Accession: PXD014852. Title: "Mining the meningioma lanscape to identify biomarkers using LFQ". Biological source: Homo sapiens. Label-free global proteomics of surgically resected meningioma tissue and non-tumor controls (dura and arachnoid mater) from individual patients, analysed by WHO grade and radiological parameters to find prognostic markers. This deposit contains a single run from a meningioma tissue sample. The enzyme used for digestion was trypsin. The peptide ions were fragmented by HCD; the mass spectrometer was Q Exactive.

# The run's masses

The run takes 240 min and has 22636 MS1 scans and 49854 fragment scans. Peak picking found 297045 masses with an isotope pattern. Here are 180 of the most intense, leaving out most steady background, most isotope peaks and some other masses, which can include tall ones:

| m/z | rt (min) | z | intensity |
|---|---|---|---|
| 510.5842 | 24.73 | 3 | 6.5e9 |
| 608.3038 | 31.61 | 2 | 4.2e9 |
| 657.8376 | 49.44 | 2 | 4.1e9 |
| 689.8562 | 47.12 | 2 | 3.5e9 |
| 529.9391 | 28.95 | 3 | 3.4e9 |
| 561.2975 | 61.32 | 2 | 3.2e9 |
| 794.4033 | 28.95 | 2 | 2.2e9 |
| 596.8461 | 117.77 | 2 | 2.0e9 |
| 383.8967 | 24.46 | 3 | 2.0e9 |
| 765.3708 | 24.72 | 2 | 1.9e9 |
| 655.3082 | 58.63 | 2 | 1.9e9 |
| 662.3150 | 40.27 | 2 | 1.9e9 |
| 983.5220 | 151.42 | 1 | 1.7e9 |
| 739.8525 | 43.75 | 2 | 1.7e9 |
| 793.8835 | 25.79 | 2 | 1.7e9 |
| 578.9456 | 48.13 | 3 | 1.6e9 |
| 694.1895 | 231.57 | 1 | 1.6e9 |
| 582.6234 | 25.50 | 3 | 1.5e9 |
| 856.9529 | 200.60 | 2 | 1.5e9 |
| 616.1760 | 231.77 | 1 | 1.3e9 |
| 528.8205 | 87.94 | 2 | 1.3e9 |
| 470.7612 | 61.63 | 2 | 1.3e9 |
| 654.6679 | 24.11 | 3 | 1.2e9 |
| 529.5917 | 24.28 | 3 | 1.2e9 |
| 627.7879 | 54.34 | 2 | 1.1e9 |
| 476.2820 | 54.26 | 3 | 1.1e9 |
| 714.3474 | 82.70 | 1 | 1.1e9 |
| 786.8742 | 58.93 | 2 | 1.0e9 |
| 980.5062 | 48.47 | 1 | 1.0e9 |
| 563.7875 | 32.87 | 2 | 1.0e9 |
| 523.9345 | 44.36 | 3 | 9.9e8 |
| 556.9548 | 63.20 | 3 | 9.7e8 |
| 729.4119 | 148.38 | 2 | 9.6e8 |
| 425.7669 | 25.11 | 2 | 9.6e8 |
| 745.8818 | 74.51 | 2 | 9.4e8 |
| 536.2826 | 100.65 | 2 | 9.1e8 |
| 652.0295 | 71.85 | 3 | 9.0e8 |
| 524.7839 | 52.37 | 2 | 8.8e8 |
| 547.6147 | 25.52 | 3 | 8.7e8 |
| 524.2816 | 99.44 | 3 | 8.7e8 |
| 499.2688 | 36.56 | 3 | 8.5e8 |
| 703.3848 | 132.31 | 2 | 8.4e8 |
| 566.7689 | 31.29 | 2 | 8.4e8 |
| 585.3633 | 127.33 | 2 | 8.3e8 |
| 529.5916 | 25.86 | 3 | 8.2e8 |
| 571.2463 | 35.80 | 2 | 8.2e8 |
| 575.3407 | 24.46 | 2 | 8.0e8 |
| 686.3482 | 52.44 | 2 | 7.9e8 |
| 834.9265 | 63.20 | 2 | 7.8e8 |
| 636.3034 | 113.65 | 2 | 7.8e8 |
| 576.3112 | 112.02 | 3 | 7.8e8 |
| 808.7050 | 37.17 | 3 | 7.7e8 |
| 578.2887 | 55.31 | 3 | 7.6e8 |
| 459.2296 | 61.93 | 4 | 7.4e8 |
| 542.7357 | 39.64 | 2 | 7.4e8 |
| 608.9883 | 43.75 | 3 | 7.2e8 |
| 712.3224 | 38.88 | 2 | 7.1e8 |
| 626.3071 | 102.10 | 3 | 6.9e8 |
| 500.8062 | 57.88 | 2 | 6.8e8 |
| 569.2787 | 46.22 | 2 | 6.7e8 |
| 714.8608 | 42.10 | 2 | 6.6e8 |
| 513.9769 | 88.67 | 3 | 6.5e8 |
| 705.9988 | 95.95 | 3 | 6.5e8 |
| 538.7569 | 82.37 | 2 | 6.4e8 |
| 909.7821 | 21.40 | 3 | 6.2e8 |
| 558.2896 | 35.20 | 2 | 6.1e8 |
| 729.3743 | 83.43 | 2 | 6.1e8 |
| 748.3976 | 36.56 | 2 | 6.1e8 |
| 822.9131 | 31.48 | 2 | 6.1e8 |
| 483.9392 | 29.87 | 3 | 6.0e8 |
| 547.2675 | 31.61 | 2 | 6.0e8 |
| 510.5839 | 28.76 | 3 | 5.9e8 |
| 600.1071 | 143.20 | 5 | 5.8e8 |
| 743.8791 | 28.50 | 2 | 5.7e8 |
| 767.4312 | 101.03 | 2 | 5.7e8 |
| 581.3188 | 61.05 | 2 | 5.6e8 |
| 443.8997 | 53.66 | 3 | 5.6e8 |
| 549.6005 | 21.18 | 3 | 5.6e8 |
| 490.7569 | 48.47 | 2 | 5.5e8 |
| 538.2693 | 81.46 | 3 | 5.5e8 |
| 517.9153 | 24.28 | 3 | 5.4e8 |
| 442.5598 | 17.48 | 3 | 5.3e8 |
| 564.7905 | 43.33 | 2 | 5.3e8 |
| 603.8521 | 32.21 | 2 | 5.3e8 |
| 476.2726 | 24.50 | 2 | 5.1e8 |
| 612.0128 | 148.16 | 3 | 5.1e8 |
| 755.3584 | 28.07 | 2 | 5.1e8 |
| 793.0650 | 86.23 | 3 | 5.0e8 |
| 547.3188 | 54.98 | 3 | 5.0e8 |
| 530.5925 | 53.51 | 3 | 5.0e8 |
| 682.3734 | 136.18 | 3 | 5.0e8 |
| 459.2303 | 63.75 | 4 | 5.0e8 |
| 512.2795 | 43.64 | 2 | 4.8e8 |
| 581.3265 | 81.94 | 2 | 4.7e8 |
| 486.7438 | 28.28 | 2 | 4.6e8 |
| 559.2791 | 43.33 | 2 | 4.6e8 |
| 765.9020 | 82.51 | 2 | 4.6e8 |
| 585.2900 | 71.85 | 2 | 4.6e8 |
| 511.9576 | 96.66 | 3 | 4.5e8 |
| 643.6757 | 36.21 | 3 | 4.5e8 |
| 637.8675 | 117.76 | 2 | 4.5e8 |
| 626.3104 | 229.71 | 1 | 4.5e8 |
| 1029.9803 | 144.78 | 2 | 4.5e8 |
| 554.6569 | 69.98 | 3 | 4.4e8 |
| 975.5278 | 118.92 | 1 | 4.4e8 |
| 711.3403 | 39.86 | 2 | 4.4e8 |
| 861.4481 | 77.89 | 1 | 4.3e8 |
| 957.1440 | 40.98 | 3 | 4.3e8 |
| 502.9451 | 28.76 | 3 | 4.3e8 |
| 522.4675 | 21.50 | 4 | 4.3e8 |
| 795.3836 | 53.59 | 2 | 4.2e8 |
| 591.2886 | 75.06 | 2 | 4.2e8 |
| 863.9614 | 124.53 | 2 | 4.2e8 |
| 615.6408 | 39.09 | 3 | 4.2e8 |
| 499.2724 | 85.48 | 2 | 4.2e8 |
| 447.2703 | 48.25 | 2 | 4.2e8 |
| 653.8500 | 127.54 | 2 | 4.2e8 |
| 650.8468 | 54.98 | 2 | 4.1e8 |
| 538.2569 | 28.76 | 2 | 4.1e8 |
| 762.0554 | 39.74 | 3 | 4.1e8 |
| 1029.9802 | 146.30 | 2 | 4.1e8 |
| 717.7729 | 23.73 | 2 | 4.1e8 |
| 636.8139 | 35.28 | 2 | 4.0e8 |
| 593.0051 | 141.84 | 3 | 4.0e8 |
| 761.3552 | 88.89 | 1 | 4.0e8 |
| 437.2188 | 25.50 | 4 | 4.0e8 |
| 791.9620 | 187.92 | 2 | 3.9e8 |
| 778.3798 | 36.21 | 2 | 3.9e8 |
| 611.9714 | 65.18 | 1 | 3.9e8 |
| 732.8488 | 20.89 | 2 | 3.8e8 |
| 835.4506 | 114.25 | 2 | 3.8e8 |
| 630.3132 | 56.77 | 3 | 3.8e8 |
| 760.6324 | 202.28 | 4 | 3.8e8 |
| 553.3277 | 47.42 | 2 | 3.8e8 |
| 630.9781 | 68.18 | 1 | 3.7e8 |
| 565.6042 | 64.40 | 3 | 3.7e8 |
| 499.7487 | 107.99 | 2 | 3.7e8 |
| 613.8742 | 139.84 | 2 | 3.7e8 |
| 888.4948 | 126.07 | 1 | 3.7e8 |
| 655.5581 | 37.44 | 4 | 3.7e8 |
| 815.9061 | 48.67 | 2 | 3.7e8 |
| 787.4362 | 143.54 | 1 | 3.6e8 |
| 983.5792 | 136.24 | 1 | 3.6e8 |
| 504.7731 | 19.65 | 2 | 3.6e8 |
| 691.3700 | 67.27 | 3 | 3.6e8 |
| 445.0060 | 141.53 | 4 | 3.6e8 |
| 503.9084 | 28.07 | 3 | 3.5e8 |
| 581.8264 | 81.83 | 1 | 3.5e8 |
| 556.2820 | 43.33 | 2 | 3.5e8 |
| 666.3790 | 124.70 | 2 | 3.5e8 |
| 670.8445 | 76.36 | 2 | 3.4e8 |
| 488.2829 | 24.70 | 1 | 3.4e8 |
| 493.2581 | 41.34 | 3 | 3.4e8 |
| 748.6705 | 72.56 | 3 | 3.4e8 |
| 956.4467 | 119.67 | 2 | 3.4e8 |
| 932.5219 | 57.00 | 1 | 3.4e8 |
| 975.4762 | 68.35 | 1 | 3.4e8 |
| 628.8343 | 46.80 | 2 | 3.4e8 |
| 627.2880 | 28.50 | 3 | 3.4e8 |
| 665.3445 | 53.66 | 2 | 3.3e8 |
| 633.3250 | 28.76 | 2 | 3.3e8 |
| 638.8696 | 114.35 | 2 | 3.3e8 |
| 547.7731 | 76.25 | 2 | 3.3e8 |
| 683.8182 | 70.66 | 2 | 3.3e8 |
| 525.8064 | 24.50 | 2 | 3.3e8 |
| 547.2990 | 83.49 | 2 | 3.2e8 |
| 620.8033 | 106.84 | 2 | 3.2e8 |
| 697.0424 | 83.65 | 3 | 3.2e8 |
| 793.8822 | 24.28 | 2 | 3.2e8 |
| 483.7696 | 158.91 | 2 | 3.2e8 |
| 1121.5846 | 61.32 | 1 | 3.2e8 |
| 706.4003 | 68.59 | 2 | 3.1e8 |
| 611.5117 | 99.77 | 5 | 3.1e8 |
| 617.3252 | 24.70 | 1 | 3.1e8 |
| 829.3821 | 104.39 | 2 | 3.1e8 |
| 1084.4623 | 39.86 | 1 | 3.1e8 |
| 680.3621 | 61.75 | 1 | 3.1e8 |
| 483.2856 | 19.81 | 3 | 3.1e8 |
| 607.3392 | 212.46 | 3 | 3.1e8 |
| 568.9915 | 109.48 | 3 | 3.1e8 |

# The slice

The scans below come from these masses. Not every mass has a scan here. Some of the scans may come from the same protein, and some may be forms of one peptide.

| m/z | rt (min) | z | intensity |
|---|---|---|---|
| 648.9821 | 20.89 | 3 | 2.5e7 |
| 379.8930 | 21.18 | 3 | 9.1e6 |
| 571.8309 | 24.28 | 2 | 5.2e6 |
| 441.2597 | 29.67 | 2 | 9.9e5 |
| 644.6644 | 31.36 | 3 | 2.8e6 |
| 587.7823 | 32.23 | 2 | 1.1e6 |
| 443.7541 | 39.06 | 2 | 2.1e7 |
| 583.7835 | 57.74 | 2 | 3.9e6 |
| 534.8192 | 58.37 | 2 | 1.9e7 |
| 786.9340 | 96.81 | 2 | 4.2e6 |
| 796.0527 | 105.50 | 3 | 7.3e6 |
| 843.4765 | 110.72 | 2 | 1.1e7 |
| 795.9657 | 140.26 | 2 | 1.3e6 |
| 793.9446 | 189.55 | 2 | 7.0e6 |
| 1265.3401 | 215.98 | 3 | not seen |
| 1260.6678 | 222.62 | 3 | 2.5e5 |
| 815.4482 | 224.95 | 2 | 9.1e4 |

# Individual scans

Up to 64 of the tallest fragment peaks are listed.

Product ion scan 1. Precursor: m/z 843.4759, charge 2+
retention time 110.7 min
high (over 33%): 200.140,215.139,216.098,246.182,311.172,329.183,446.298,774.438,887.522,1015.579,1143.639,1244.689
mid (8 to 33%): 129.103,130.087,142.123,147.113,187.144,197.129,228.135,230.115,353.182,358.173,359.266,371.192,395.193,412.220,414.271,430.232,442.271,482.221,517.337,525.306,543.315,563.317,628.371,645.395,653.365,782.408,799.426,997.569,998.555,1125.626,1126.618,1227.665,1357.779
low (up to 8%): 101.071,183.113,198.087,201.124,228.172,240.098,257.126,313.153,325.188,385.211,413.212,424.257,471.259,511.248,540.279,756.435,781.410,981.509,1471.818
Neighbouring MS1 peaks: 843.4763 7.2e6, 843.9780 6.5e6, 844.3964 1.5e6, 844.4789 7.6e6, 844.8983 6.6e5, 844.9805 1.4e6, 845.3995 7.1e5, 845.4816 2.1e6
Peaks accounted for: 101.071 = imm(Q) | 129.103 = y1-H2O | 130.087 = y1-NH3 | 147.113 = y1 | 183.113 = int SI-H2O | 187.144 = a2 | 197.129 = b2-H2O | 198.087 = int TN-H2O | 200.140 = int NL-CO | 201.124 = int SI | 215.139 = b2 | 216.098 = int TN | 228.135 = int NL | 228.172 = y2-H2O | 230.115 = int TQ | 246.182 = y2 | 257.126 = int QQ | 311.172 = b3-H2O | 329.183 = b3 | 353.182 = int QLE-H2O | 358.173 = int TQQ | 359.266 = y3 | 371.192 = int QLE | 414.271 = a4 | 424.257 = b4-H2O | 430.232 = int TNLT | 442.271 = b4 | 446.298 = y4 | 471.259 = int LTQQ | 517.337 = y5 | 525.306 = b5-H2O | 543.315 = b5 | 563.317 = y10-H2O²⁺ | 628.371 = y6-NH3 | 645.395 = y6 | 653.365 = b6-H2O | 774.438 = y7 | 782.408 = b7-NH3 | 799.426 = b7 | 887.522 = y8 | 997.569 = y9-H2O | 998.555 = y9-NH3 | 1015.579 = y9 | 1125.626 = y10-H2O | 1126.618 = y10-NH3 | 1143.639 = y10 | 1227.665 = y11-NH3 | 1244.689 = y11 | 1357.779 = y12 | 1471.818 = y13
Top candidate: ITNLTQQLEQASIVK [0.99]

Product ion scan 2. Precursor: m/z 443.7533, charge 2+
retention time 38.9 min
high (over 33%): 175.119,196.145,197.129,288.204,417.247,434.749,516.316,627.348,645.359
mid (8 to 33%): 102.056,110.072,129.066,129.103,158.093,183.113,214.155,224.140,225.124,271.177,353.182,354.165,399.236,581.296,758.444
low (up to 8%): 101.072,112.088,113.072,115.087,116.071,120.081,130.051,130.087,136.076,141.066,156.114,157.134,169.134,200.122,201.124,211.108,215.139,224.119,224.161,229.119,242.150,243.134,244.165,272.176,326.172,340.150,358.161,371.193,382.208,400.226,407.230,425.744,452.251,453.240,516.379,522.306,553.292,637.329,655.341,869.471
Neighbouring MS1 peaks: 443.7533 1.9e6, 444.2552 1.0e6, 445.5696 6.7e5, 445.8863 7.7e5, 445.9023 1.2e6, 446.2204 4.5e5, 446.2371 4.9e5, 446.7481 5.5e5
Peaks accounted for: 101.072 = a1 | 102.056 = imm(E) | 112.088 = imm(R-NH3) | 158.093 = y1-NH3 | 175.119 = y1 | 201.124 = int EV-CO | 211.108 = int EV-H2O | 214.155 = a2 | 215.139 = int LE-CO | 224.140 = b2-H2O | 225.124 = b2-NH3 | 229.119 = int EV | 242.150 = b2 | 243.134 = int LE | 271.177 = y2-NH3 | 288.204 = y2 | 340.150 = int EVE-H2O | 353.182 = b3-H2O | 354.165 = b3-NH3 | 358.161 = int EVE | 371.193 = b3 | 399.236 = y3-H2O | 417.247 = y3 | 434.749 = precursor-H2O²⁺ | 452.251 = b4-H2O | 453.240 = b4-NH3 | 516.316 = y4 | 581.296 = b5-H2O | 627.348 = y5-H2O | 645.359 = y5 | 758.444 = y6
Top candidate: QLEVELR [0.99]

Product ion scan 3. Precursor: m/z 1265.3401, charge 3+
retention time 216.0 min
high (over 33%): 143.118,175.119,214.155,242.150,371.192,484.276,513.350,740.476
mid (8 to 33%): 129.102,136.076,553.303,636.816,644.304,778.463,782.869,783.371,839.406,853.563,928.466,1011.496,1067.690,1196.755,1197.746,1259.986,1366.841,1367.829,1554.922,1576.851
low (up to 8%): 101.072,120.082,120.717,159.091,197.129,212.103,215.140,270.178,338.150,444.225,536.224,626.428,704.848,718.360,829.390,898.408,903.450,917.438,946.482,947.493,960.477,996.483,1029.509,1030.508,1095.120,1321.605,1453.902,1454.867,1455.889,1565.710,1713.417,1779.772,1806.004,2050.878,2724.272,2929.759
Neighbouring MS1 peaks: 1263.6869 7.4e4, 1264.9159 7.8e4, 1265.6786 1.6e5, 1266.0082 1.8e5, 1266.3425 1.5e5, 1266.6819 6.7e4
Peaks accounted for: 101.072 = imm(Q) | 136.076 = imm(Y) | 143.118 = a1 | 175.119 = y1 | 197.129 = int TL-H2O | 214.155 = a2 | 215.140 = int TL | 242.150 = b2 | 371.192 = b3 | 484.276 = b4 | 513.350 = y4 | 626.428 = y5 | 636.816 = b11²⁺ | 644.304 = b5 | 740.476 = y6 | 782.869 = b13²⁺ | 783.371 = b13²⁺+i | 829.390 = b7 | 839.406 = b14²⁺ | 853.563 = y7 | 898.408 = b8-H2O | 903.450 = b15²⁺ | 1011.496 = b9-H2O | 1029.509 = b9 | 1030.508 = b18-NH3²⁺ | 1067.690 = y9 | 1366.841 = y12 | 1554.922 = y14
Top candidate: [Carbamidomethyl]-IAELC[Carbamidomethyl]ANSIKDYELQLASYTSGLETLLNIPIKR [0.75]

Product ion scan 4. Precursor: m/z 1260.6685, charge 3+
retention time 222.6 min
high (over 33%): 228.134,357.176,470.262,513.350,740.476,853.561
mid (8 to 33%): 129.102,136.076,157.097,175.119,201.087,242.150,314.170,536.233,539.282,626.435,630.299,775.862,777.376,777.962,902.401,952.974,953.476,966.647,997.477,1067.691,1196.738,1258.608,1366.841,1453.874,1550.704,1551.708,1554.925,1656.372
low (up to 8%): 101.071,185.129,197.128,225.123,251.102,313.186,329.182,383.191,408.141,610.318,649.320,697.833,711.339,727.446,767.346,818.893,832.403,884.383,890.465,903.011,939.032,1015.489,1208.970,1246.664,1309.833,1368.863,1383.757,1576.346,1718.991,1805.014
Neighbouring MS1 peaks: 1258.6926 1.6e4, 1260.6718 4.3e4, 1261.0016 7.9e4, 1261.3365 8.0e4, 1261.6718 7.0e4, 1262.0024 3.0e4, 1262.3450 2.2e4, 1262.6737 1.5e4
Peaks accounted for: 101.071 = imm(Q) | 129.102 = a1 | 136.076 = imm(Y) | 157.097 = b1 | 175.119 = y1 | 185.129 = int LA | 201.087 = int AE | 228.134 = b2 | 242.150 = int LQ | 251.102 = int SY | 313.186 = int QLA | 314.170 = int AEL | 329.182 = a3 | 357.176 = b3 | 408.141 = int DYE | 470.262 = b4 | 513.350 = y4 | 536.233 = int KDYE | 626.435 = y5 | 711.339 = b12²⁺ | 727.446 = y13²⁺ | 740.476 = y6 | 767.346 = b13-NH3²⁺ | 775.862 = b13²⁺ | 777.962 = y14²⁺ | 832.403 = b14²⁺ | 853.561 = y7 | 902.401 = b8 | 903.011 = y16²⁺ | 952.974 = b16²⁺ | 953.476 = b16²⁺+i | 966.647 = y8 | 997.477 = b9-H2O | 1015.489 = b9 | 1067.691 = y9 | 1196.738 = y10 | 1258.608 = b11 | 1366.841 = y12 | 1453.874 = y13 | 1550.704 = b13 | 1551.708 = b13+i | 1554.925 = y14 | 1805.014 = y16
Top candidate: [Carbamyl]-IAELC[Carbamidomethyl]ANSIKDYELQLASYTSGLETLLNIPIKR [0.90]

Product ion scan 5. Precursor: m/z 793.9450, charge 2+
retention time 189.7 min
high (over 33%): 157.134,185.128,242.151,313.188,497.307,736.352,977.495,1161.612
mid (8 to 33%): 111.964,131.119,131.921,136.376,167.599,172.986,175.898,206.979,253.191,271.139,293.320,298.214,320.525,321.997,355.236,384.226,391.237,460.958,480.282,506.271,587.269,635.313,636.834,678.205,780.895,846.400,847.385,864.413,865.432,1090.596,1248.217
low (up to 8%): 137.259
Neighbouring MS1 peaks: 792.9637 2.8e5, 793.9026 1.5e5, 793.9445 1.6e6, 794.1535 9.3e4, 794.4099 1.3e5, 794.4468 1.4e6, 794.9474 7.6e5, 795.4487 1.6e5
Peaks accounted for: 157.134 = a2 | 185.128 = b2 | 242.151 = int LQ | 298.214 = b3 | 313.188 = int LQA | 355.236 = int LLQ | 391.237 = y3 | 480.282 = b5-NH3 | 497.307 = b5 | 506.271 = y4 | 635.313 = y5 | 636.834 = y11-NH3²⁺ | 736.352 = y6 | 846.400 = y7-H2O | 847.385 = y7-NH3 | 864.413 = y7 | 977.495 = y8 | 1090.596 = y9 | 1161.612 = y10
Top candidate: ALLQAILQTEDMLK [0.99]

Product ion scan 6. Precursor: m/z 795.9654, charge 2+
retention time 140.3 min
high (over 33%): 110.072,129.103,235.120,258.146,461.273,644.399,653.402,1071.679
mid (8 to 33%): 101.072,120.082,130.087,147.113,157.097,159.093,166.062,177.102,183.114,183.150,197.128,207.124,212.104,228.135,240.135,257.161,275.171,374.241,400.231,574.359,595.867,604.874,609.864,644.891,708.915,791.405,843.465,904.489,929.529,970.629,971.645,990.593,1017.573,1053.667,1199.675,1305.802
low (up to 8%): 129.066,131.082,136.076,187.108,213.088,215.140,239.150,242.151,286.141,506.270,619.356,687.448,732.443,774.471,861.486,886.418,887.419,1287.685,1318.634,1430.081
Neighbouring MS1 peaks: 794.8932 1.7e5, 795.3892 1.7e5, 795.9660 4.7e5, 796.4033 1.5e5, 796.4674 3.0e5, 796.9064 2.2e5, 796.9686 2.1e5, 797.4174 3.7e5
Peaks accounted for: 101.072 = imm(Q) | 110.072 = imm(H) | 129.103 = a1 | 130.087 = y1-NH3 | 147.113 = y1 | 157.097 = b1 | 187.108 = int SV | 207.124 = int PH-CO | 228.135 = int VQ | 235.120 = int PH | 257.161 = y2-H2O | 258.146 = a2 | 275.171 = y2 | 286.141 = b2 | 374.241 = y3 | 461.273 = y4 | 506.270 = int PHTGL | 574.359 = y5 | 595.867 = y11-H2O²⁺ | 604.874 = y11²⁺ | 619.356 = int PHTGLL | 644.399 = y12-H2O²⁺ | 644.891 = y12-NH3²⁺ | 653.402 = y12²⁺ | 687.448 = y6 | 708.915 = y13-H2O²⁺ | 791.405 = b7 | 904.489 = b8 | 970.629 = y9 | 1017.573 = b9 | 1053.667 = y10-H2O | 1071.679 = y10 | 1199.675 = b11-H2O | 1305.802 = y12
Top candidate: [Carbamyl]-IEPHTGLLLLSVQK [0.85]

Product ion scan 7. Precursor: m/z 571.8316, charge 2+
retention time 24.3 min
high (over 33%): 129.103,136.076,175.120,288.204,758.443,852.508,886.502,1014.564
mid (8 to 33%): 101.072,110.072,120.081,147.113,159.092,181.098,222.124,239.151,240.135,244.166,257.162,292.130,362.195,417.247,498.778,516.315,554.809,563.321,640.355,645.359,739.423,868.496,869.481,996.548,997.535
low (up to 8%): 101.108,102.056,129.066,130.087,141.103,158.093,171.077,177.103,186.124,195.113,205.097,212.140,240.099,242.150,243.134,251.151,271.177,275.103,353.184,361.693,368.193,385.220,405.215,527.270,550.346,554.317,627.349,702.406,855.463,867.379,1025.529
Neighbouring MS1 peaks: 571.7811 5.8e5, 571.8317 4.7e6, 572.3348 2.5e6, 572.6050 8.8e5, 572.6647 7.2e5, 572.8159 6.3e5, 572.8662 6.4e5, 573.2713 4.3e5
Compared with scan 2, this peptide measures about 256.16 Da heavier. Recurring here: that scan's y1, y2, y3, y4, y5 and y6. Shifted by that mass: that scan's b3 to 627.349 (b5 here).
Peaks accounted for: 101.072 = imm(Q) | 101.108 = a1 | 102.056 = imm(E) | 158.093 = y1-NH3 | 175.120 = y1 | 239.151 = b2-H2O | 240.135 = b2-NH3 | 242.150 = int QL | 243.134 = int LE | 257.162 = b2 | 271.177 = y2-NH3 | 288.204 = y2 | 368.193 = b3-NH3 | 385.220 = b3 | 417.247 = y3 | 498.778 = y8-H2O²⁺ | 516.315 = y4 | 563.321 = precursor-NH3²⁺ | 627.349 = b5 | 645.359 = y5 | 758.443 = y6 | 855.463 = b7 | 868.496 = y7-H2O | 869.481 = y7-NH3 | 886.502 = y7 | 996.548 = y8-H2O | 997.535 = y8-NH3 | 1014.564 = y8
Top candidate: KQQLEVELR [0.99]

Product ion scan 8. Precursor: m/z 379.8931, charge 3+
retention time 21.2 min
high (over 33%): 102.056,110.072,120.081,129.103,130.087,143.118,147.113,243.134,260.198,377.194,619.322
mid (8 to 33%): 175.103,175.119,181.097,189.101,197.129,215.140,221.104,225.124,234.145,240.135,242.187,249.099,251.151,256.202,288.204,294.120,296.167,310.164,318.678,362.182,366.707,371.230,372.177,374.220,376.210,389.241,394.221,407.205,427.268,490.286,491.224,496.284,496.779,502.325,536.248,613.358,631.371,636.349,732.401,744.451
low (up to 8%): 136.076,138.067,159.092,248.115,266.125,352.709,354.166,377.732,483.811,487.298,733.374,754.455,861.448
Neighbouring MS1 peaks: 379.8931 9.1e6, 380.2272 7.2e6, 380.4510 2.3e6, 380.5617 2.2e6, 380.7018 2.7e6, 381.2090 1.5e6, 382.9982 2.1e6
Peaks accounted for: 102.056 = imm(E) | 110.072 = imm(H) | 129.103 = y1-H2O | 130.087 = y1-NH3 | 147.113 = y1 | 189.101 = b3-NH3²⁺ | 215.140 = int LE-CO | 225.124 = int LE-H2O | 240.135 = b2-NH3 | 242.187 = y2-H2O | 243.134 = int LE | 251.151 = int HL | 260.198 = y2 | 266.125 = int QH | 310.164 = b5-NH3²⁺ | 318.678 = b5²⁺ | 354.166 = int EIE-H2O | 366.707 = b6-NH3²⁺ | 371.230 = y3-H2O | 372.177 = int EIE | 374.220 = precursor-NH3³⁺ | 376.210 = b3-H2O | 377.194 = b3-NH3 | 389.241 = y3 | 394.221 = b3 | 496.284 = b8²⁺ | 496.779 = y8-NH3²⁺ | 502.325 = y4 | 613.358 = y5-H2O | 619.322 = b5-NH3 | 631.371 = y5 | 636.349 = b5 | 732.401 = b6-NH3 | 744.451 = y6 | 861.448 = b7-NH3
Top candidate: KQHLEIELK [0.99]

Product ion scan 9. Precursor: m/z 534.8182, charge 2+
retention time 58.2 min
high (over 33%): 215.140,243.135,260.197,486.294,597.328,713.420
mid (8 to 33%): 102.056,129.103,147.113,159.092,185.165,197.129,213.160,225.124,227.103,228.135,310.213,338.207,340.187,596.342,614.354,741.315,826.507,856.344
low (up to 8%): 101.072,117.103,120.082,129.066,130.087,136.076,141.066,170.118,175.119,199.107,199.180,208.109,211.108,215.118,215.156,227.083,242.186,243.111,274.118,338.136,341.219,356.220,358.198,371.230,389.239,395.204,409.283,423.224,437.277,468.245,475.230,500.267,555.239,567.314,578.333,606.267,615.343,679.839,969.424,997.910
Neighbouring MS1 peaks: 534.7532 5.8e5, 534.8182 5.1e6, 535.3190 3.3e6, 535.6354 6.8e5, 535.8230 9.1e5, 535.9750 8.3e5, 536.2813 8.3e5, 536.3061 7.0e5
Peaks accounted for: 101.072 = imm(Q) | 102.056 = a1 | 129.103 = y1-H2O | 130.087 = y1-NH3 | 147.113 = y1 | 185.165 = int IV-CO | 199.107 = int PE-CO | 213.160 = int IV | 215.140 = a2 | 225.124 = b2-H2O | 227.103 = int PE | 228.135 = int VQ | 242.186 = y2-H2O | 243.135 = b2 | 260.197 = y2 | 338.207 = b3-H2O | 340.187 = int PEL | 341.219 = int IVQ | 356.220 = b3 | 371.230 = y3-H2O | 389.239 = y3 | 437.277 = b4-H2O | 468.245 = int QPEL | 486.294 = y4 | 596.342 = y5-H2O | 597.328 = y5-NH3 | 614.354 = y5 | 713.420 = y6 | 826.507 = y7
Top candidate: ELIVQPELK [0.99]

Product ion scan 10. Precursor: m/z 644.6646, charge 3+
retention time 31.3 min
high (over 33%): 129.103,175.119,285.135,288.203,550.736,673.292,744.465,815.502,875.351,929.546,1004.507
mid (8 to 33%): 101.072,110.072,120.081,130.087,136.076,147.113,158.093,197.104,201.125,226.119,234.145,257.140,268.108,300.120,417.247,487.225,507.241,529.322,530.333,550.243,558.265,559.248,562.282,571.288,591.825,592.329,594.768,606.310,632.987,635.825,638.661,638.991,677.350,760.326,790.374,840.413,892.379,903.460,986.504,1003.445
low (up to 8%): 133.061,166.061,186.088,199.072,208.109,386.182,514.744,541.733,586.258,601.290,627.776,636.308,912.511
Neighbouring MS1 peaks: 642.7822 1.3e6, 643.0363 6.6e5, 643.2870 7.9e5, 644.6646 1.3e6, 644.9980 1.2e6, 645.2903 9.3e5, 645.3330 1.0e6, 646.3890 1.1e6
Peaks accounted for: 158.093 = y1-NH3 | 175.119 = y1 | 186.088 = int NA | 288.203 = y2 | 417.247 = y3 | 487.225 = b4 | 529.322 = y9²⁺ | 530.333 = y4 | 550.243 = b10-H2O²⁺ | 550.736 = b10-NH3²⁺ | 558.265 = b5 | 559.248 = b10²⁺ | 586.258 = b11-NH3²⁺ | 594.768 = b11²⁺ | 638.661 = precursor-H2O³⁺ | 638.991 = precursor-NH3³⁺ | 673.292 = b6 | 744.465 = y6 | 760.326 = b7 | 815.502 = y7 | 875.351 = b8 | 912.511 = y8-NH3 | 929.546 = y8 | 1003.445 = b9
Top candidate: [Carbamidomethyl]-GRSEADSDKNATILELR [0.50]; else GRSE[Carbamidomethyl]ADSDKNATILELR [0.15]

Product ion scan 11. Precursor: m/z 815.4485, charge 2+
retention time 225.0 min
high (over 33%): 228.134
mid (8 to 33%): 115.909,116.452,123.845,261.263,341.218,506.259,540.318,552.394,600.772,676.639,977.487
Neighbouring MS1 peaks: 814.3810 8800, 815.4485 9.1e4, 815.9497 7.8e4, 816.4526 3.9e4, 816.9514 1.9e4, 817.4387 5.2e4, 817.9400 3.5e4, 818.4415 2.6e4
Peaks accounted for: 228.134 = b2 | 341.218 = b3 | 506.259 = y4 | 540.318 = b5 | 977.487 = y8
Top candidate: [Carbamyl]-ALLQAILQTEDMLK [0.40]

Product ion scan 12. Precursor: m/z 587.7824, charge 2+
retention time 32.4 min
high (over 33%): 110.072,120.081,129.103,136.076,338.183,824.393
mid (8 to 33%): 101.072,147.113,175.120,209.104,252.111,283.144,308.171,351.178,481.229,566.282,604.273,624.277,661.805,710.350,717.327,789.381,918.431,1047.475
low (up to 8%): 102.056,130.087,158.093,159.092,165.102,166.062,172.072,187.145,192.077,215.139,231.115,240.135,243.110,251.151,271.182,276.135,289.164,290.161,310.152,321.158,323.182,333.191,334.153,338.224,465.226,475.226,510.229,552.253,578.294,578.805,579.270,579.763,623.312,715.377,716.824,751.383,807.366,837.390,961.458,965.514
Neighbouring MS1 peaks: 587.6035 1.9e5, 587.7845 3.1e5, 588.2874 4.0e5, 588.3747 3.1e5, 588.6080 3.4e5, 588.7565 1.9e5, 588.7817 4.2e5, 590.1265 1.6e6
Peaks accounted for: 110.072 = imm(H) | 136.076 = imm(Y) | 158.093 = y1-NH3 | 175.120 = y1 | 251.151 = int IH | 252.111 = int HN | 321.158 = y2-NH3 | 323.182 = a3 | 338.183 = y2 | 351.178 = b3 | 465.226 = b4 | 481.229 = y8²⁺ | 510.229 = y4 | 552.253 = b5 | 579.270 = precursor-NH3²⁺ | 623.312 = y5 | 710.350 = y6 | 807.366 = y7-NH3 | 824.393 = y7 | 837.390 = b8 | 961.458 = y8
Top candidate: [Carbamyl]-GIHNSIGDYR [0.70]

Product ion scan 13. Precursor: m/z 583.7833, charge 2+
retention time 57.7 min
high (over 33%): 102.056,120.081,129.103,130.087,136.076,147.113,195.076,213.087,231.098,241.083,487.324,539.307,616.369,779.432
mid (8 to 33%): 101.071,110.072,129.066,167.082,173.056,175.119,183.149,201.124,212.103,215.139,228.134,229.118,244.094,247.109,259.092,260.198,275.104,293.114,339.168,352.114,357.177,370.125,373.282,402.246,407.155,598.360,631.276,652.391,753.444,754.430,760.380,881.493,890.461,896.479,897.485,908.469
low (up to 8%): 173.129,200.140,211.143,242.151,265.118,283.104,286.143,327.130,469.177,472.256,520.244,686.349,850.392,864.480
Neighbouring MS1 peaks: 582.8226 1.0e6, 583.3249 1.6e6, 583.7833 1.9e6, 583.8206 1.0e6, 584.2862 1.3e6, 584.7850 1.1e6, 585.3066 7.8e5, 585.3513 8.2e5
Peaks accounted for: 102.056 = a1 | 129.103 = y1-H2O | 130.087 = y1-NH3 | 136.076 = imm(Y) | 147.113 = y1 | 200.140 = int NL-CO | 228.134 = int NL | 231.098 = a2 | 241.083 = b2-H2O | 244.094 = int EN | 259.092 = b2 | 260.198 = y2 | 265.118 = int EY-CO | 275.104 = int EY-H2O | 293.114 = int EY | 339.168 = int ENL-H2O | 357.177 = int ENL | 370.125 = b3-H2O | 373.282 = y3 | 407.155 = int YEN | 487.324 = y4 | 520.244 = int YENL | 598.360 = y5-H2O | 616.369 = y5 | 779.432 = y6 | 890.461 = y7-H2O | 908.469 = y7
Top candidate: EEEYENLLK [0.99]

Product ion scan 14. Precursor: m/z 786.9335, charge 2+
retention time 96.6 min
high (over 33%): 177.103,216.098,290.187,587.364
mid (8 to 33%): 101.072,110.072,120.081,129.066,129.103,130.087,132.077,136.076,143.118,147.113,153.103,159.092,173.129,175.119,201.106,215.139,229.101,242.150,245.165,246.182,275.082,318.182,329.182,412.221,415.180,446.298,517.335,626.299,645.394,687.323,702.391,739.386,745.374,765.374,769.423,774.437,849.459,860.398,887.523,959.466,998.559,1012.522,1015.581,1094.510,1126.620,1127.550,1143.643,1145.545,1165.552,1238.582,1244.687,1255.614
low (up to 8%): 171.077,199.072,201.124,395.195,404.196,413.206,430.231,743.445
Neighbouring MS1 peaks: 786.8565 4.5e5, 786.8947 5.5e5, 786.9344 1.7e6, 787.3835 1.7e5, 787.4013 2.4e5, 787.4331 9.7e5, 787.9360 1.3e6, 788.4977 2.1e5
Compared with scan 1, the neutral mass is about 113.08 Da lighter. The peaks in common include that scan's y4, y5, y6, y7, y8, y9, y10 and y11. Shifted by that mass: that scan's b3 to 216.098 (b2 here), b4 to 329.182 (b3 here), b5 to 430.231 (b4 here).
Peaks accounted for: 101.072 = imm(Q) | 129.103 = y1-H2O | 130.087 = y1-NH3 | 147.113 = y1 | 199.072 = b2-NH3 | 216.098 = b2 | 246.182 = y2 | 329.182 = b3 | 412.221 = b4-H2O | 413.206 = b4-NH3 | 430.231 = b4 | 446.298 = y4 | 517.335 = y5 | 645.394 = y6 | 774.437 = y7 | 887.523 = y8 | 998.559 = y9-NH3 | 1015.581 = y9 | 1126.620 = y10-NH3 | 1143.643 = y10 | 1244.687 = y11
Top candidate: TNLTQQLEQASIVK [0.99]

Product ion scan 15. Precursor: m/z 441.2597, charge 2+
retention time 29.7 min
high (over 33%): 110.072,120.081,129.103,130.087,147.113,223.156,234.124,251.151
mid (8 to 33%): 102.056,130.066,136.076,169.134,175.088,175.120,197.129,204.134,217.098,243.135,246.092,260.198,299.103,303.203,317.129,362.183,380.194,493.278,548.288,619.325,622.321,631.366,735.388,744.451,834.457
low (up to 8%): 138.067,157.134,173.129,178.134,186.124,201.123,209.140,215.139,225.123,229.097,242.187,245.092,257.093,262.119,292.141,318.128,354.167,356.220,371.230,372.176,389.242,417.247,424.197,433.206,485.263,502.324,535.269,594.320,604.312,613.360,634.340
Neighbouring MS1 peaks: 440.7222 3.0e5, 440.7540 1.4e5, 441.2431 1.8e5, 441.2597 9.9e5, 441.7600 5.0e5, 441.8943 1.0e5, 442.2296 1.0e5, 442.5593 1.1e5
Against scan 8, this peptide measures about 256.15 Da lighter. Recurring here: that scan's y1, y2, y3, y4, y5 and y6. Shifted by that mass: scan 8's b5 to 380.194 (b3 here).
Peaks accounted for: 102.056 = imm(E) | 110.072 = imm(H) | 129.103 = y1-H2O | 130.087 = y1-NH3 | 147.113 = y1 | 215.139 = int LE-CO | 223.156 = a2 | 225.123 = int LE-H2O | 242.187 = y2-H2O | 243.135 = int LE | 251.151 = b2 | 260.198 = y2 | 354.167 = int EIE-H2O | 356.220 = int LEI | 362.183 = b3-H2O | 371.230 = y3-H2O | 372.176 = int EIE | 380.194 = b3 | 389.242 = y3 | 485.263 = int LEIE | 493.278 = b4 | 502.324 = y4 | 604.312 = b5-H2O | 613.360 = y5-H2O | 622.321 = b5 | 631.366 = y5 | 744.451 = y6
Top candidate: HLEIELK [0.99]

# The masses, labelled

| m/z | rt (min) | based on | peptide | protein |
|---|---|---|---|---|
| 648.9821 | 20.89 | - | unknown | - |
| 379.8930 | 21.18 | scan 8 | KQHLEIELK | DSP |
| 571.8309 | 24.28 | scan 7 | KQQLEVELR | DSP |
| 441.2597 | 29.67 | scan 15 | HLEIELK | DSP |
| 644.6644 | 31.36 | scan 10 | [Carbamidomethyl]-GRSEADSDKNATILELR (uncertain) | DSP, if the peptide is right |
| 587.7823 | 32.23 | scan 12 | [Carbamyl]-GIHNSIGDYR (uncertain) | DSP, if the peptide is right |
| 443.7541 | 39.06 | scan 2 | QLEVELR | DSP (or a close relative) |
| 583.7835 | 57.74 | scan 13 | EEEYENLLK | DSP |
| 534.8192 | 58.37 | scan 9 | ELIVQPELK | DSP |
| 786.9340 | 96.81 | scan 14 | TNLTQQLEQASIVK | DSP |
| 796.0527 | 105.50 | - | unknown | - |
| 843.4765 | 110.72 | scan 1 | ITNLTQQLEQASIVK | DSP |
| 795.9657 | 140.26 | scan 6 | [Carbamyl]-IEPHTGLLLLSVQK | DSP |
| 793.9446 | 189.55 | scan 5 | ALLQAILQTEDMLK | DSP |
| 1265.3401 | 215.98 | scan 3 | [Carbamidomethyl]-IAELC[Carbamidomethyl]ANSIKDYELQLASYTSGLETLLNIPIKR (uncertain) | DSP, if the peptide is right |
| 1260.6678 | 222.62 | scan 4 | [Carbamyl]-IAELC[Carbamidomethyl]ANSIKDYELQLASYTSGLETLLNIPIKR | DSP |
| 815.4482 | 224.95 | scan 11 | [Carbamyl]-ALLQAILQTEDMLK (only a guess) | DSP, if the peptide is right |

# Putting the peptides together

- Scans 1, 2, 4, 5, 6, 7, 8, 9, 13, 14 and 15: 11 peptides of Desmoplakin (DSP, P15924). These scans cover residues 86-94, 252-260, 772-785, 950-982, 1288-1296, 1444-1452, 1612-1626 and 2192-2205 of its 2871 residues. 1 of the peptides could also come from a close relative. Scans 3, 10, 11 and 12 may belong here too.